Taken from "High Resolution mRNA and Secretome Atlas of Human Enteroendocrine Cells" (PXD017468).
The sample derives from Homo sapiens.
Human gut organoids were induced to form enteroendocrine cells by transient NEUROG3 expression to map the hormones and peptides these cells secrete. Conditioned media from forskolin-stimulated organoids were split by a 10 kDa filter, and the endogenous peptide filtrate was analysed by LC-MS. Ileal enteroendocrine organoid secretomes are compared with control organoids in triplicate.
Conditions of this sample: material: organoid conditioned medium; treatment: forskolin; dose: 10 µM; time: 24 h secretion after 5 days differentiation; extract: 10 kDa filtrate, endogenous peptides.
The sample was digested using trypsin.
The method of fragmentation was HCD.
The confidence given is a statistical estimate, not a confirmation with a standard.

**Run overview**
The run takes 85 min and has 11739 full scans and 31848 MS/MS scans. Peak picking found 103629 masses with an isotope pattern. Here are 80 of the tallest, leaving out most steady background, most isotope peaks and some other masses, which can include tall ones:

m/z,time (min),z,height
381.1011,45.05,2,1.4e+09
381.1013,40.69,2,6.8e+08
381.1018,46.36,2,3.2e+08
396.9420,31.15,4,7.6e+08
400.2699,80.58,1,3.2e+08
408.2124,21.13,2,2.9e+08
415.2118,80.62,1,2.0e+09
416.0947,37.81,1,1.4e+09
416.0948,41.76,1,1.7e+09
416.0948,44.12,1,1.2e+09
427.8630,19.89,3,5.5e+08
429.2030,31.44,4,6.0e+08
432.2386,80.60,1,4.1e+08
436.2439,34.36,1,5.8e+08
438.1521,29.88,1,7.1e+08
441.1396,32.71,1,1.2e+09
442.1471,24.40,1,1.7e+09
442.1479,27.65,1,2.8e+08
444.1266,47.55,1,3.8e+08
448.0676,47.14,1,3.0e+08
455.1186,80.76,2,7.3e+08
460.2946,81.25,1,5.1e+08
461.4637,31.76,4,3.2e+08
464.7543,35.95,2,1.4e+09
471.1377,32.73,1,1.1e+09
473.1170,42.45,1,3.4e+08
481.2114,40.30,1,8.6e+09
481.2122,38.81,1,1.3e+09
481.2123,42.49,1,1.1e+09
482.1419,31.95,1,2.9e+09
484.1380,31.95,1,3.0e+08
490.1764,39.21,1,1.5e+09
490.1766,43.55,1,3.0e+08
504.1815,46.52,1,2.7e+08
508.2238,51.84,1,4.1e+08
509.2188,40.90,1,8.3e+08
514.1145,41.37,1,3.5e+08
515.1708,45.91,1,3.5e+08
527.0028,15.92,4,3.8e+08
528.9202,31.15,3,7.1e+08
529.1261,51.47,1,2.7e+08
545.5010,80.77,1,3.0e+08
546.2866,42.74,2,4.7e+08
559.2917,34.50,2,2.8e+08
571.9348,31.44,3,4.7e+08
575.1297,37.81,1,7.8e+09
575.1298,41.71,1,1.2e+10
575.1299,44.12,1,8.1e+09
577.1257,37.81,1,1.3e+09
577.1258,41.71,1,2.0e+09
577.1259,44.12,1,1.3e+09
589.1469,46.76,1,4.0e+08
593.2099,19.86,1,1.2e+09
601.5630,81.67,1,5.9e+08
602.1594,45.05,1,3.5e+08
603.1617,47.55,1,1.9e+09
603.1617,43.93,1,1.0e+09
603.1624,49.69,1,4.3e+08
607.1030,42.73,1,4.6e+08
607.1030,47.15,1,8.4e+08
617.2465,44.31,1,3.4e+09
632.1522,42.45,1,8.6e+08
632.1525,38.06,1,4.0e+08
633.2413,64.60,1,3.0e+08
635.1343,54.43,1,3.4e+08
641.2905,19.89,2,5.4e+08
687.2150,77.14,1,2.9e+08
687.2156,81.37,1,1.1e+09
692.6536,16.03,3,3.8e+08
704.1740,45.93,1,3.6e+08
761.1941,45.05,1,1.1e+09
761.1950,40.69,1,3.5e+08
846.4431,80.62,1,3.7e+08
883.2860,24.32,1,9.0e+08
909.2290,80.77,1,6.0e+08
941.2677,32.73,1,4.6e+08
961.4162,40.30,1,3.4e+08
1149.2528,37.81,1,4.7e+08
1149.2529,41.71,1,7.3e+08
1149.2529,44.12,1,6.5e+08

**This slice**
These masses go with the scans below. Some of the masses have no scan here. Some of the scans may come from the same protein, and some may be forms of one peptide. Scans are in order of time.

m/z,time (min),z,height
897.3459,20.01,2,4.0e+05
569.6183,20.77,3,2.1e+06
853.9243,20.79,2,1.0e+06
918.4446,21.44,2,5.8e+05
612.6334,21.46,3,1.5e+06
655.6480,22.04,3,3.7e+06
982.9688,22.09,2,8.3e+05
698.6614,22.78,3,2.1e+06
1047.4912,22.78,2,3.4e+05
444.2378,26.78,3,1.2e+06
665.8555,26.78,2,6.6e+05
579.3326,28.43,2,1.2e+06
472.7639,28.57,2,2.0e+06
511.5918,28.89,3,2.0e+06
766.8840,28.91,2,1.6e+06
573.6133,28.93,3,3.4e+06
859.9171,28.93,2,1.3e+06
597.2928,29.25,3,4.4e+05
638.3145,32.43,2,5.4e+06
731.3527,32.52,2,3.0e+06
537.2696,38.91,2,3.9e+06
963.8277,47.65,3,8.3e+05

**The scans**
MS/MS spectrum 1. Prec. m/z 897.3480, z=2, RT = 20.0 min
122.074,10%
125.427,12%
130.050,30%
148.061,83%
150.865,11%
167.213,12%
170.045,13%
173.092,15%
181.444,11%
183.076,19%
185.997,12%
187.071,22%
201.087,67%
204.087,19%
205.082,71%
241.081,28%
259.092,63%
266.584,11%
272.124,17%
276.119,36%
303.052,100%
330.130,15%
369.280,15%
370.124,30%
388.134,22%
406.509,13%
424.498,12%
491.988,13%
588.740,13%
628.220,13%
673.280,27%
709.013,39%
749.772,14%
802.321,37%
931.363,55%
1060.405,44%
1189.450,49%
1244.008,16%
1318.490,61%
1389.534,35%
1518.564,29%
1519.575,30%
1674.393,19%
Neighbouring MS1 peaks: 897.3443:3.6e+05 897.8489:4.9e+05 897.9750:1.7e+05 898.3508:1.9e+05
Candidate: REEEEEEEEEAEAGE (0.99)
Source protein: Chromogranin-A (CHGA, P10645)
Assignments: y1-H2O (130.050), y1 (148.061), internal EA-CO (173.092), internal EA-H2O (183.076), y2-H2O (187.071), internal EA (201.087), y2 (205.082), internal EE-H2O (241.081), internal EE (259.092), internal AEA (272.124), y3 (276.119), internal EEA (330.130), internal EEE-H2O (370.124), internal EEE (388.134), b5 (673.280), b6 (802.321), b7 (931.363), b8 (1060.405), b9 (1189.450), b10 (1318.490), b11 (1389.534), b12 (1518.564), b12 isotope (1519.575)

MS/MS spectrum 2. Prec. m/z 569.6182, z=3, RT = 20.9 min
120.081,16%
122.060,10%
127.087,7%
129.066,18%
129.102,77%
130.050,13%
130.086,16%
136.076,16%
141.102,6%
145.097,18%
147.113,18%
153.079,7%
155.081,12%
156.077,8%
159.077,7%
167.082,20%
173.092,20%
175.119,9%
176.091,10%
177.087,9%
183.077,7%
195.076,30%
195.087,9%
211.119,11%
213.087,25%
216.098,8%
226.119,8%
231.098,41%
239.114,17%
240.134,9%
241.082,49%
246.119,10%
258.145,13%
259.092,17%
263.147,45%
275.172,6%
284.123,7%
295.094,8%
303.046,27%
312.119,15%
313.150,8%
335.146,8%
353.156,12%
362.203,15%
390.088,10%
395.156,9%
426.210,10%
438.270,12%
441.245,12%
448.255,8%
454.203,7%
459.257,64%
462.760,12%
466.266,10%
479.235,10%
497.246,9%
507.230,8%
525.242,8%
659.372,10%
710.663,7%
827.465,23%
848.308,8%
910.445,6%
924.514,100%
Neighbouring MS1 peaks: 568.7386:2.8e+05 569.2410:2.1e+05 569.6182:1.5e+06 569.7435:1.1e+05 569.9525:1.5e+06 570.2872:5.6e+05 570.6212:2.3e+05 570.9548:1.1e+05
Candidate: EEATNTHPPASLPSQK (0.99)
Source protein: Chromogranin-A (CHGA, P10645)
Assignments: y1-H2O (129.102), y1-NH3 (130.086), y1 (147.113), internal AS (159.077), y3-NH3++ (173.092), internal TH-CO (211.119), internal TN (216.098), a2 (231.098), internal TH (239.114), b2-H2O (241.082), y2-NH3 (258.145), b2 (259.092), y2 (275.172), b3-H2O (312.119), internal PSQ (313.150), internal NTH-H2O (335.146), internal NTH (353.156), y3 (362.203), y4-H2O (441.245), internal TNTH (454.203), y4 (459.257), y9++ (462.760), internal PPASL (466.266), y6 (659.372), y8 (827.465), y9 (924.514)

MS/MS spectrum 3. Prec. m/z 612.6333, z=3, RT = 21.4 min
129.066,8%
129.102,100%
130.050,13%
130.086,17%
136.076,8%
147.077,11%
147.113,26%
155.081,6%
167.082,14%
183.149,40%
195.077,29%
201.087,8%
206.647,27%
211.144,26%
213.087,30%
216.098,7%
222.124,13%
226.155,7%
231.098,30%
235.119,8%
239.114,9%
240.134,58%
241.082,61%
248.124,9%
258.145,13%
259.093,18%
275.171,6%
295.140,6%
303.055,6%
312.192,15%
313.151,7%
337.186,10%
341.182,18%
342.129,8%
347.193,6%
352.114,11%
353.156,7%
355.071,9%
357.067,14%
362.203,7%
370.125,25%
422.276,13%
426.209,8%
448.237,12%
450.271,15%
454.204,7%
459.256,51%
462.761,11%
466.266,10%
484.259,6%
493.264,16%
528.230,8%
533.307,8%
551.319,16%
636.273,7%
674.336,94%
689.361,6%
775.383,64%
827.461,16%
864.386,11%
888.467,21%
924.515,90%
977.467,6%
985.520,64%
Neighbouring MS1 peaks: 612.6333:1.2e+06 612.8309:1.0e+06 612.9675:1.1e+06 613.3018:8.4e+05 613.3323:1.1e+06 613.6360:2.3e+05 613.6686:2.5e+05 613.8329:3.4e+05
Against scan 2, the neutral mass is about 129.05 Da heavier. The peaks in common include that scan's b2, y1, y2, y3, y4, y8, y9 and y9++.
Candidate: EEEATNTHPPASLPSQK (0.99)
Source protein: Chromogranin-A (CHGA, P10645)
Assignments: y1-H2O (129.102), y1-NH3 (130.086), y1 (147.113), a2 (231.098), b2-H2O (241.082), y2-NH3 (258.145), b2 (259.093), y2 (275.171), internal PSQ-H2O (295.140), internal PSQ (313.151), internal NTH (353.156), y3 (362.203), b3-H2O (370.125), internal TNTH (454.204), y4 (459.256), y9++ (462.761), internal PPASL (466.266), y13++ (689.361), y8 (827.461), y9 (924.515)

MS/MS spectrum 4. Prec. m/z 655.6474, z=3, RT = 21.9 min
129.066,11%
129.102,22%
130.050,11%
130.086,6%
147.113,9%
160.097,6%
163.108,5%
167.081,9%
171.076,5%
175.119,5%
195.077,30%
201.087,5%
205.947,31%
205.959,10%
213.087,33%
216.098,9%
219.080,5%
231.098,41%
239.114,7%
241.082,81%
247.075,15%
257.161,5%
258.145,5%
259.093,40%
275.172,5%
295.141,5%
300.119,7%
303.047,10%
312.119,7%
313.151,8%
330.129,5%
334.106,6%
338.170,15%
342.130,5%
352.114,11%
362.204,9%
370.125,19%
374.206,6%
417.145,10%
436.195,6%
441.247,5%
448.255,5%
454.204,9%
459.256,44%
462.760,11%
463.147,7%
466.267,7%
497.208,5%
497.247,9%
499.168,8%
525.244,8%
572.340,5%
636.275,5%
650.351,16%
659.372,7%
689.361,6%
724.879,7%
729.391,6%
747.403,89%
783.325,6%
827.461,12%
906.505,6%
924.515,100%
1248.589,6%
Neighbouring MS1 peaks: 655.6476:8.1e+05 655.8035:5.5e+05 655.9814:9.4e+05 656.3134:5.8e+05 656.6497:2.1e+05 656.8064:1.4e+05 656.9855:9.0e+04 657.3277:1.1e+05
Relative to scan 3, this peptide measures about 129.04 Da heavier. Shared peaks include that scan's y1, y2, y3, y4, y8, y9, y9++ and y13++.
Candidate: EEEEATNTHPPASLPSQK (0.99)
Source protein: Chromogranin-A (CHGA, P10645)
Assignments: y1-H2O (129.102), y1-NH3 (130.086), y1 (147.113), internal EA (201.087), internal TN (216.098), a2 (231.098), internal TH (239.114), b2-H2O (241.082), y2-H2O (257.161), y2-NH3 (258.145), b2 (259.093), y2 (275.172), internal PSQ-H2O (295.141), internal EEA-H2O (312.119), internal PSQ (313.151), internal EEA (330.129), y3 (362.204), b3-H2O (370.125), y4-H2O (441.247), internal TNTH (454.204), y4 (459.256), y9++ (462.760), internal PPASL (466.267), b4-H2O (499.168), y5 (572.340), y6 (659.372), y13++ (689.361), y14++ (724.879), y8 (827.461), y9-H2O (906.505), y9 (924.515)

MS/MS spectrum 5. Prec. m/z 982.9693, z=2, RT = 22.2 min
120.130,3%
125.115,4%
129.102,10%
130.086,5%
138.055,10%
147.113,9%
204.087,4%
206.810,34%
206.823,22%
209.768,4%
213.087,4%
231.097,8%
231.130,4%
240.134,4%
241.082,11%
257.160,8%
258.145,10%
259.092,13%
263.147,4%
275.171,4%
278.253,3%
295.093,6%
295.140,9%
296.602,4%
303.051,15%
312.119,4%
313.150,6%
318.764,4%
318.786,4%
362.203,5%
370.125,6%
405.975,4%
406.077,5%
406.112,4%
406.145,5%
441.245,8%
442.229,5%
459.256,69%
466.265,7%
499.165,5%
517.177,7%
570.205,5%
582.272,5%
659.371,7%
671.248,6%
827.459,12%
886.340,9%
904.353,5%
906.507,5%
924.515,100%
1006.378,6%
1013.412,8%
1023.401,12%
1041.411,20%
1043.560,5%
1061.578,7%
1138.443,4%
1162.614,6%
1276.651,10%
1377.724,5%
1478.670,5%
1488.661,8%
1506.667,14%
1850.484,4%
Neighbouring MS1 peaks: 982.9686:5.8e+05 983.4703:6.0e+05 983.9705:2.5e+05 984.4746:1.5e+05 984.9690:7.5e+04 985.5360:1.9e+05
The same neutral mass as scan 4, in a different charge state and at about the same time. The peaks in common include that scan's b2, y1, y2, y3, y4, y6, y8 and y9.
Candidate: EEEEATNTHPPASLPSQK (0.99)
Source protein: Chromogranin-A (CHGA, P10645)
Assignments: y1-H2O (129.102), y1-NH3 (130.086), y1 (147.113), a2 (231.097), b2-H2O (241.082), y2-H2O (257.160), y2-NH3 (258.145), b2 (259.092), y2 (275.171), internal PSQ-H2O (295.140), internal PSQ (313.150), y3 (362.203), b3-H2O (370.125), y4-H2O (441.245), y4-NH3 (442.229), y4 (459.256), internal PPASL (466.265), b4-H2O (499.165), b4 (517.177), b5-H2O (570.205), y6 (659.371), b6-H2O (671.248), y8 (827.459), b8-H2O (886.340), b8 (904.353), y9-H2O (906.507), y9 (924.515), a9 (1013.412), b9-H2O (1023.401), b9 (1041.411), y10-H2O (1043.560), y10 (1061.578), y11 (1162.614), a14 (1478.670), b14-H2O (1488.661), b14 (1506.667)

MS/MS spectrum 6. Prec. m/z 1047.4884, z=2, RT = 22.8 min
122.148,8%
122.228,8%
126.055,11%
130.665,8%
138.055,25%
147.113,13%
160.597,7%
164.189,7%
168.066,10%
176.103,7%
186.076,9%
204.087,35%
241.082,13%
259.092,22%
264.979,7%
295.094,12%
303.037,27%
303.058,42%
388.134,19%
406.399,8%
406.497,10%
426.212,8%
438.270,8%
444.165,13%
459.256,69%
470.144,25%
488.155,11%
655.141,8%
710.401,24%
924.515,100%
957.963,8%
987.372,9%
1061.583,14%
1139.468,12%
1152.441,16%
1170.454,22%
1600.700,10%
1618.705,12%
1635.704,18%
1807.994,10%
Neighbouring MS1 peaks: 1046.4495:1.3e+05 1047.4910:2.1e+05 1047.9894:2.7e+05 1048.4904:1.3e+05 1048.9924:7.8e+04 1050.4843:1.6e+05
Compared with scan 5, this peptide measures about 129.04 Da heavier. Recurring here: that scan's b2, y1, y4, y9 and y10. Moved by the same mass: that scan's b9 to 1170.454 (b10 here), b14 to 1635.704 (b15 here).
Candidate: EEEEEATNTHPPASLPSQK (0.90)
Source protein: Chromogranin-A (CHGA, P10645)
Assignments: y1 (147.113), b2-H2O (241.082), b2 (259.092), b3 (388.134), y4 (459.256), y9 (924.515), y10 (1061.583), b10-H2O (1152.441), b10 (1170.454), b15 (1635.704)

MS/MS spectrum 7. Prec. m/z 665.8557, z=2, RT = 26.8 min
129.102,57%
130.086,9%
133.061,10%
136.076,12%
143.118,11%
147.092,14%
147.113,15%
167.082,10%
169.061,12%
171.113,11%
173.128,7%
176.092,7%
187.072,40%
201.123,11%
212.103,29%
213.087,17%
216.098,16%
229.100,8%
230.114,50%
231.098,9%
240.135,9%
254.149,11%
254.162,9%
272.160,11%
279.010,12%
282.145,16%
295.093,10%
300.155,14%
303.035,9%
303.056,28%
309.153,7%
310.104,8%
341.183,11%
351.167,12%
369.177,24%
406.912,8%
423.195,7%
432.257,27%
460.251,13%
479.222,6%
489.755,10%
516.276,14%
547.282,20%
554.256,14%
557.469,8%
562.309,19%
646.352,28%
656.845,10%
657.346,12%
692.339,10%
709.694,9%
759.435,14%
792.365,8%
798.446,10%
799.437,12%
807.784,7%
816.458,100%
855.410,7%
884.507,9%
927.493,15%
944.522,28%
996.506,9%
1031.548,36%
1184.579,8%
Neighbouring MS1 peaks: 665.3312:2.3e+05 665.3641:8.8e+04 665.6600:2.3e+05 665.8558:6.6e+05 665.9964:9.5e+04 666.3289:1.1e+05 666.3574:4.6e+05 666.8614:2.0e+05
Candidate: EGLSQGLVDREK (0.99)
Source protein: Chromogranin-A (CHGA, P10645)
Assignments: y1-H2O (129.102), y1-NH3 (130.086), internal GL-CO (143.118), y1 (147.113), b2-H2O (169.061), internal GL (171.113), internal LS-CO (173.128), b2 (187.072), internal LS (201.123), internal SQ (216.098), a3 (272.160), b3-H2O (282.145), b3 (300.155), b4-H2O (369.177), y3 (432.257), y9++ (516.276), y4 (547.282), b6-H2O (554.256), y5 (646.352), precursor-H2O++ (656.845), precursor-H2O++ isotope (657.346), y6 (759.435), y7-H2O (798.446), y7-NH3 (799.437), y7 (816.458), y8-NH3 (927.493), y8 (944.522), y9 (1031.548), b11 (1184.579)

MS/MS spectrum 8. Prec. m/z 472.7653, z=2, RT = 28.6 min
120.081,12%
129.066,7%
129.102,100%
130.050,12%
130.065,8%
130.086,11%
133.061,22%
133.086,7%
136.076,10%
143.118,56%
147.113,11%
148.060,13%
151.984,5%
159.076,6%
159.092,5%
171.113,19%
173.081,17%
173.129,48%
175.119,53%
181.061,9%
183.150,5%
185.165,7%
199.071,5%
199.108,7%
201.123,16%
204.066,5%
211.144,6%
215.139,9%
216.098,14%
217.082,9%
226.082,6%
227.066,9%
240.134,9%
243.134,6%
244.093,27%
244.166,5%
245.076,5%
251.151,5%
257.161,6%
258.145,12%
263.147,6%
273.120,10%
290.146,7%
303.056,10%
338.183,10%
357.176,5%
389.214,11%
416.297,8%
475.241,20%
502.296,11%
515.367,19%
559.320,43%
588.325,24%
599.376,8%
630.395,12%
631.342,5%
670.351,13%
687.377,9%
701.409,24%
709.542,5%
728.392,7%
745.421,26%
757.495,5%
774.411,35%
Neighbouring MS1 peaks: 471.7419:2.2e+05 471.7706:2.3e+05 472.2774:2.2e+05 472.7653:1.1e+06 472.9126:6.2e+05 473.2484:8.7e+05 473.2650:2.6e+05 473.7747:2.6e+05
Candidate: GLSQGLVDR (0.98)
Source protein: Chromogranin-A (CHGA, P10645)
Assignments: a2 (143.118), b2 (171.113), y1 (175.119), b3-H2O (240.134), b3 (258.145), y2-NH3 (273.120), y2 (290.146), y3 (389.214), y4 (502.296), y5 (559.320), y6-NH3 (670.351), y6 (687.377), y7 (774.411)

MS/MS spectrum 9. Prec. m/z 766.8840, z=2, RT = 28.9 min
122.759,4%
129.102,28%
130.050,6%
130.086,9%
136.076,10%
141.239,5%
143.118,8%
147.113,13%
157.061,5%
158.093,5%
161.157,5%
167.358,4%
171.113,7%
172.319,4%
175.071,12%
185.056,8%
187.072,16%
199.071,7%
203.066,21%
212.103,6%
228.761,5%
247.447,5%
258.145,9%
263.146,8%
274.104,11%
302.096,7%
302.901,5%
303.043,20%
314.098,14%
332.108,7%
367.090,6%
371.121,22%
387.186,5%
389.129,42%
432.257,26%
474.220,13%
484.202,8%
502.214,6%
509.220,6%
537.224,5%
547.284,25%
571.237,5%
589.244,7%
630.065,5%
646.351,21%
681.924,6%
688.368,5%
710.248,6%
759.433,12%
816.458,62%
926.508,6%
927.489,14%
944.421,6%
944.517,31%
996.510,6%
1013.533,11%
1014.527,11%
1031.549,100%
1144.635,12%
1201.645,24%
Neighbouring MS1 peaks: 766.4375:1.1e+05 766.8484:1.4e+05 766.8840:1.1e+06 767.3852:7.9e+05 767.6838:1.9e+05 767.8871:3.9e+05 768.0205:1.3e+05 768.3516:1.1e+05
Against scan 7, the neutral mass is about 202.06 Da heavier. Recurring here: that scan's y1, y3, y4, y5, y6, y7, y8 and y9. Shifted by that mass: that scan's b2 to 389.129 (b4 here), b3 to 502.214 (b5 here).
Candidate: DSEGLSQGLVDREK (0.99)
Source protein: Chromogranin-A (CHGA, P10645)
Assignments: y1-H2O (129.102), y1-NH3 (130.086), internal GL-CO (143.118), y1 (147.113), internal GL (171.113), a2 (175.071), b2-H2O (185.056), internal EG (187.072), b2 (203.066), y2-H2O (258.145), internal SEG (274.104), b3-H2O (314.098), b3 (332.108), b4-H2O (371.121), internal SEGL (387.186), b4 (389.129), y3 (432.257), a5 (474.220), b5-H2O (484.202), b5 (502.214), y4 (547.284), b6-H2O (571.237), b6 (589.244), y5 (646.351), y6 (759.433), y7 (816.458), y8-H2O (926.508), y8-NH3 (927.489), y8 (944.517), y9-H2O (1013.533), y9-NH3 (1014.527), y9 (1031.549), y10 (1144.635), y11 (1201.645)

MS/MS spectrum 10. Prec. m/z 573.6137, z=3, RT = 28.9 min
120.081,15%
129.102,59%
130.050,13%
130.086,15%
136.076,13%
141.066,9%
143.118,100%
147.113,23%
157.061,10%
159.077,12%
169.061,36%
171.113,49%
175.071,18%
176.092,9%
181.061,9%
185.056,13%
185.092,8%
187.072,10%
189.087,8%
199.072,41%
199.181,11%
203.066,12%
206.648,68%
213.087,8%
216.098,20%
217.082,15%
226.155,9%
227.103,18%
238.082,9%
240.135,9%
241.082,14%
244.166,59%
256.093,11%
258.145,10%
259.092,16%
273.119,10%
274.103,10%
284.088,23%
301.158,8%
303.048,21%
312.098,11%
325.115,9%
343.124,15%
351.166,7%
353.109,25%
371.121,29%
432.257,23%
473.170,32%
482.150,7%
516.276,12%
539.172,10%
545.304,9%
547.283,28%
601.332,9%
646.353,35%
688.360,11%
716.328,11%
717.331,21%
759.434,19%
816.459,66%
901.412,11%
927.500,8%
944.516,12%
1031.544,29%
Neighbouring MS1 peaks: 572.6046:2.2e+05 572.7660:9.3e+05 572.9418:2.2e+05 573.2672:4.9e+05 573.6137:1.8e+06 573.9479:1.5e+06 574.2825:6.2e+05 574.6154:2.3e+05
Against scan 9, the neutral mass is about 186.07 Da heavier. The two peak together, so the shorter may have broken off the longer in the ion source. Shared peaks include scan 9's y1, y3, y4, y5, y6, y7, y8 and y9.
Candidate: EGDSEGLSQGLVDREK (0.99)
Source protein: Chromogranin-A (CHGA, P10645)
Assignments: y1-H2O (129.102), y1-NH3 (130.086), y1 (147.113), a2 (159.077), b2-H2O (169.061), b2 (187.072), y2-H2O (258.145), internal SQG (273.119), a3 (274.103), b3-H2O (284.088), b4-H2O (371.121), y3 (432.257), y9++ (516.276), y4 (547.283), y11++ (601.332), y5 (646.353), y6 (759.434), y7 (816.459), y8-NH3 (927.500), y8 (944.516), y9 (1031.544)

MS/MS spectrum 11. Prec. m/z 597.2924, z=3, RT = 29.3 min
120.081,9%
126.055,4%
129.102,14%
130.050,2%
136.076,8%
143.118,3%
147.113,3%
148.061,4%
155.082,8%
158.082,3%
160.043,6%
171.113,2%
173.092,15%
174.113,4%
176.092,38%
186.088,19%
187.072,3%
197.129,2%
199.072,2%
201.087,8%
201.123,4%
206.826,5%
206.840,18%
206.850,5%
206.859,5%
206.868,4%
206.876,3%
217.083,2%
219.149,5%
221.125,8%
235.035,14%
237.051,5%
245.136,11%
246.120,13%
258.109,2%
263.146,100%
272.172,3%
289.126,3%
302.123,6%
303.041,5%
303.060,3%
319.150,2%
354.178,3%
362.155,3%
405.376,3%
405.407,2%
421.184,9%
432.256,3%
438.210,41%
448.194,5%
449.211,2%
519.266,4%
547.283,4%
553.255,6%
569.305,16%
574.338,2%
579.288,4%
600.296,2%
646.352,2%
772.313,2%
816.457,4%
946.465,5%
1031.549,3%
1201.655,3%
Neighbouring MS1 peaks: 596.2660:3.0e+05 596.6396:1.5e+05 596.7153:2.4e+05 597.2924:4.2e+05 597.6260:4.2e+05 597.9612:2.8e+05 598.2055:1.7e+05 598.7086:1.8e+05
Compared with scan 10, the neutral mass is about 71.04 Da heavier. Recurring here: that scan's y1, y3, y4, y5, y7 and y9. Moved by the same mass: scan 10's b2 to 258.109 (b3 here).
Candidate: AEGDSEGLSQGLVDREK (0.90)
Source protein: Chromogranin-A (CHGA, P10645)
Assignments: y1-H2O (129.102), y1 (147.113), a2 (173.092), b2 (201.087), b3 (258.109), y3 (432.256), y4 (547.283), y5 (646.352), y7 (816.457), y9 (1031.549), y11 (1201.655)

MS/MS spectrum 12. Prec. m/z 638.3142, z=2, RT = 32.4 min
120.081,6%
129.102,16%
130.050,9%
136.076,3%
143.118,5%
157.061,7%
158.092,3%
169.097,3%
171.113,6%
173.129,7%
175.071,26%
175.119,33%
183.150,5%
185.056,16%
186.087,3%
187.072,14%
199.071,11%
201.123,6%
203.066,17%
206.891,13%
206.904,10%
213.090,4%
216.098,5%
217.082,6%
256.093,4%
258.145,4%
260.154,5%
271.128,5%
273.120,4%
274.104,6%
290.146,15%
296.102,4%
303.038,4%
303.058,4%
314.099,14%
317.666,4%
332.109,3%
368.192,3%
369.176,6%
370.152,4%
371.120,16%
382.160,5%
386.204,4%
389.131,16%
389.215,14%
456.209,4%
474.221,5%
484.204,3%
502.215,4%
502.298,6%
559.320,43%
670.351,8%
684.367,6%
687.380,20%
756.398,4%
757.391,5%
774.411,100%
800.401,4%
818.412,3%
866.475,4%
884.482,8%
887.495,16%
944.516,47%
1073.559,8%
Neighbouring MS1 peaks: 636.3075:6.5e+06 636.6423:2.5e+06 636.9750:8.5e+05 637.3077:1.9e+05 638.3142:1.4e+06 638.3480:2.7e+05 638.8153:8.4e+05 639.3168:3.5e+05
Relative to scan 9, this peptide measures about 257.14 Da lighter. Recurring here: that scan's b2, b3, b4 and b5. Moved by the same mass: scan 9's y3 to 175.119 (y1 here), y4 to 290.146 (y2 here), y5 to 389.215 (y3 here), y6 to 502.298 (y4 here), y7 to 559.320 (y5 here).
Candidate: DSEGLSQGLVDR (0.99)
Source protein: Chromogranin-A (CHGA, P10645)
Assignments: internal GL-CO (143.118), y1-NH3 (158.092), internal GL (171.113), internal LS-CO (173.129), a2 (175.071), y1 (175.119), b2-H2O (185.056), internal QG (186.087), internal EG (187.072), internal SE-H2O (199.071), internal LS (201.123), b2 (203.066), internal SQ (216.098), internal SE (217.082), internal SEG-H2O (256.093), internal GLS (258.145), y2-NH3 (273.120), internal SEG (274.104), y2 (290.146), b3-H2O (314.099), b3 (332.109), b4-H2O (371.120), internal GLSQ (386.204), b4 (389.131), y3 (389.215), a5 (474.221), b5-H2O (484.204), b5 (502.215), y4 (502.298), y5 (559.320), y6-NH3 (670.351), y6 (687.380), y7-H2O (756.398), y7-NH3 (757.391), y7 (774.411), y8 (887.495), y9 (944.516), y10 (1073.559)

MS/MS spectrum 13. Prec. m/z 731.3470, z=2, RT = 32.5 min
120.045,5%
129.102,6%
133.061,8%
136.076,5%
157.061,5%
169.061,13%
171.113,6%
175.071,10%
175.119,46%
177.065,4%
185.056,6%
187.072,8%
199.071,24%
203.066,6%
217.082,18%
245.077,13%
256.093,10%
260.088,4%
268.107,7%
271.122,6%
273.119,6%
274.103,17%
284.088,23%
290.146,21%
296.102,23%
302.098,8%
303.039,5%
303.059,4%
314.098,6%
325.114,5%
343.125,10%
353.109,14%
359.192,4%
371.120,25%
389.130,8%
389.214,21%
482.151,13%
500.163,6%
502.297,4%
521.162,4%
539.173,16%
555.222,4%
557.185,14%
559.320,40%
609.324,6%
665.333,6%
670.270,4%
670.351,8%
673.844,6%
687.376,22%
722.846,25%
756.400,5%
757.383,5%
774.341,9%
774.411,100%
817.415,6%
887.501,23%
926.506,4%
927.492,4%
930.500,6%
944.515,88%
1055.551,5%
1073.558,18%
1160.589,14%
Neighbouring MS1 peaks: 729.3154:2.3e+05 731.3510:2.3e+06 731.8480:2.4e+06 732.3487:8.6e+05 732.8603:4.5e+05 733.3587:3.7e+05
Relative to scan 12, the neutral mass is about 186.07 Da heavier. Recurring here: that scan's y3, y4, y5, y6, y7, y8, y9 and y10. Moved by the same mass: scan 12's b2 to 389.130 (b4 here).
Candidate: EGDSEGLSQGLVDR (0.99)
Source protein: Chromogranin-A (CHGA, P10645)
Assignments: b2-H2O (169.061), internal GL (171.113), internal DS-CO (175.071), y1 (175.119), internal DS-H2O (185.056), b2 (187.072), internal SE-H2O (199.071), internal DS (203.066), internal SE (217.082), internal GDS (260.088), y2-NH3 (273.119), a3 (274.103), b3-H2O (284.088), y2 (290.146), b3 (302.098), b4-H2O (371.120), b4 (389.130), y3 (389.214), b5-H2O (500.163), y4 (502.297), b6-H2O (557.185), y5 (559.320), b7-H2O (670.270), y6-NH3 (670.351), y6 (687.376), y7-H2O (756.400), y7-NH3 (757.383), y7 (774.411), y8 (887.501), y9-H2O (926.506), y9-NH3 (927.492), y9 (944.515), y10-H2O (1055.551), y10 (1073.558), y11 (1160.589)

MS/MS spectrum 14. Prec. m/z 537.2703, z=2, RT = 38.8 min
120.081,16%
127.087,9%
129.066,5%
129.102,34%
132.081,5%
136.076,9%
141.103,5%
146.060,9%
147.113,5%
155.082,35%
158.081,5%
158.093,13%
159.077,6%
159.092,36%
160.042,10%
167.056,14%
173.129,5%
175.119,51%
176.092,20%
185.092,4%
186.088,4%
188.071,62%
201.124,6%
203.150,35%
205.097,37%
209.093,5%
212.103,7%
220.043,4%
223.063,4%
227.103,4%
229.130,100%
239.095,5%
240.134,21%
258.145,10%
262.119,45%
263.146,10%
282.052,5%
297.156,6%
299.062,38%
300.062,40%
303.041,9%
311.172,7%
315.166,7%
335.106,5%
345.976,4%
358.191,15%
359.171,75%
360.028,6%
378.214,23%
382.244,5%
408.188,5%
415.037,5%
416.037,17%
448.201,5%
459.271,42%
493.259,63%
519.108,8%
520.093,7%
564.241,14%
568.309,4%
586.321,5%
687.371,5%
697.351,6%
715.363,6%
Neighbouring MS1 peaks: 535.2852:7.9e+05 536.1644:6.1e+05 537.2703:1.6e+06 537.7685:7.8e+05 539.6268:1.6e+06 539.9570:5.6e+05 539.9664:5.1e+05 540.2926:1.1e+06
Candidate: EKGLSAEPGW (0.99)
Source protein: Chromogranin-A (CHGA, P10645)
Assignments: imm. W (159.092), y1 (205.097), b2-H2O (240.134), b2 (258.145), y2 (262.119), b3-H2O (297.156), b3 (315.166), y3 (359.171), b6-H2O (568.309), b6 (586.321), a7 (687.371), b7-H2O (697.351), b7 (715.363)

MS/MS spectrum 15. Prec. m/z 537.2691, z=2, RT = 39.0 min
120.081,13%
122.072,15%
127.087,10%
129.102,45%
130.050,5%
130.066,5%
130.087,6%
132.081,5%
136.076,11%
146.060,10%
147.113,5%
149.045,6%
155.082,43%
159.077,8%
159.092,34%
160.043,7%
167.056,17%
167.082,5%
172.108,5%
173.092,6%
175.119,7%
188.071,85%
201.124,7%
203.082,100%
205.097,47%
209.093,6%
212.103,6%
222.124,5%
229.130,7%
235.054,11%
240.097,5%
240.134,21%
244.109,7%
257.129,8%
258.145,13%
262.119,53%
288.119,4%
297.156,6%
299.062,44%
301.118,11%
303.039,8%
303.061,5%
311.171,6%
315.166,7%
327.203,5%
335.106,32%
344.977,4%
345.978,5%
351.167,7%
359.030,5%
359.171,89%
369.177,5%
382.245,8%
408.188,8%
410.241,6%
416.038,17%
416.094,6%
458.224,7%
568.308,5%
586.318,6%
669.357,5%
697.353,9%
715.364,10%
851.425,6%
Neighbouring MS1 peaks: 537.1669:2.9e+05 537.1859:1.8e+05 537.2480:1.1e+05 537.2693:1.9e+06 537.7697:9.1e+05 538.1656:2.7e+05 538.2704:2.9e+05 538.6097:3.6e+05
Same precursor as scan 14 and at about the same time. The peaks in common include scan 14's b2, b3, b6, b7, y1, y2 and y3.
Candidate: EKGLSAEPGW (0.99)
Source protein: Chromogranin-A (CHGA, P10645)
Assignments: imm. W (159.092), y1 (205.097), b2-H2O (240.134), y2-H2O (244.109), b2 (258.145), y2 (262.119), internal SAE (288.119), b3-H2O (297.156), b3 (315.166), y3 (359.171), b4-H2O (410.241), b6-H2O (568.308), b6 (586.318), b7-H2O (697.353), b7 (715.364), b9-H2O (851.425)

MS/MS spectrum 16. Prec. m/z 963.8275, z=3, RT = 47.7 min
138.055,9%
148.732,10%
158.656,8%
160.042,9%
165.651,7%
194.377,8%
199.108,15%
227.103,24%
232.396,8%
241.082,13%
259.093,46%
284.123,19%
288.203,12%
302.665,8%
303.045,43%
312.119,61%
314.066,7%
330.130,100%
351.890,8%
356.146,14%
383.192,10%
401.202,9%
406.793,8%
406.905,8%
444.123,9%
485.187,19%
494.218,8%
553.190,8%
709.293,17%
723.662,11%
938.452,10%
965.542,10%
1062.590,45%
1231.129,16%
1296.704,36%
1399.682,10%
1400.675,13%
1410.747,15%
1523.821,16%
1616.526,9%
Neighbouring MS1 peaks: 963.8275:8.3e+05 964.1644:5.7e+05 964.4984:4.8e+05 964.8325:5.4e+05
Candidate: EEAVPEEEGPTVVLNPHPSLGYKEIR (0.90)
Source protein: Chromogranin-A (CHGA, P10645)
Assignments: internal PT (199.108), internal PE (227.103), b2-H2O (241.082), b2 (259.093), internal EGP (284.123), y2 (288.203), b3-H2O (312.119), b3 (330.130), internal PEE (356.146), internal PEEE (485.187), y8 (965.542), y9 (1062.590), y22++ (1231.129), y11 (1296.704), y12 (1410.747), y13 (1523.821)

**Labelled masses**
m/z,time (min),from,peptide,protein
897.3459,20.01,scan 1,REEEEEEEEEAEAGE,CHGA
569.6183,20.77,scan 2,EEATNTHPPASLPSQK,CHGA
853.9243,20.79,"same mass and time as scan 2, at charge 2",EEATNTHPPASLPSQK,CHGA
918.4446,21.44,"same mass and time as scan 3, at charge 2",EEEATNTHPPASLPSQK,CHGA
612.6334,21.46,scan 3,EEEATNTHPPASLPSQK,CHGA
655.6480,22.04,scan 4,EEEEATNTHPPASLPSQK,CHGA
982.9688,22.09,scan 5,EEEEATNTHPPASLPSQK,CHGA
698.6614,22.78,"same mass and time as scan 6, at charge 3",EEEEEATNTHPPASLPSQK,CHGA
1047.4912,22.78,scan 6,EEEEEATNTHPPASLPSQK,CHGA
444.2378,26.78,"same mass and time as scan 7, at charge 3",EGLSQGLVDREK,CHGA
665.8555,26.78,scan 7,EGLSQGLVDREK,CHGA
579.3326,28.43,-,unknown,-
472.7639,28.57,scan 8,GLSQGLVDR,CHGA
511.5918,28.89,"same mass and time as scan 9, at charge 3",DSEGLSQGLVDREK,CHGA
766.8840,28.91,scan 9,DSEGLSQGLVDREK,CHGA
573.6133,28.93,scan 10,EGDSEGLSQGLVDREK,CHGA
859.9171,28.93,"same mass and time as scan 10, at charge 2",EGDSEGLSQGLVDREK,CHGA
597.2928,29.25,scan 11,AEGDSEGLSQGLVDREK,CHGA
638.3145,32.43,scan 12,DSEGLSQGLVDR,CHGA
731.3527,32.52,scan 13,EGDSEGLSQGLVDR,CHGA
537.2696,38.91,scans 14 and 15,EKGLSAEPGW,CHGA
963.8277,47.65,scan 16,EEAVPEEEGPTVVLNPHPSLGYKEIR,CHGA

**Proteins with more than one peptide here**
- Scans 1, 2, 3, 4, 5, 6, 7, 8, 9, 10, 11, 12, 13, 14, 15 and 16: 14 peptides of Chromogranin-A (CHGA, P10645). These scans cover residues 175-193, 199-223 and 227-266 of its 457 residues.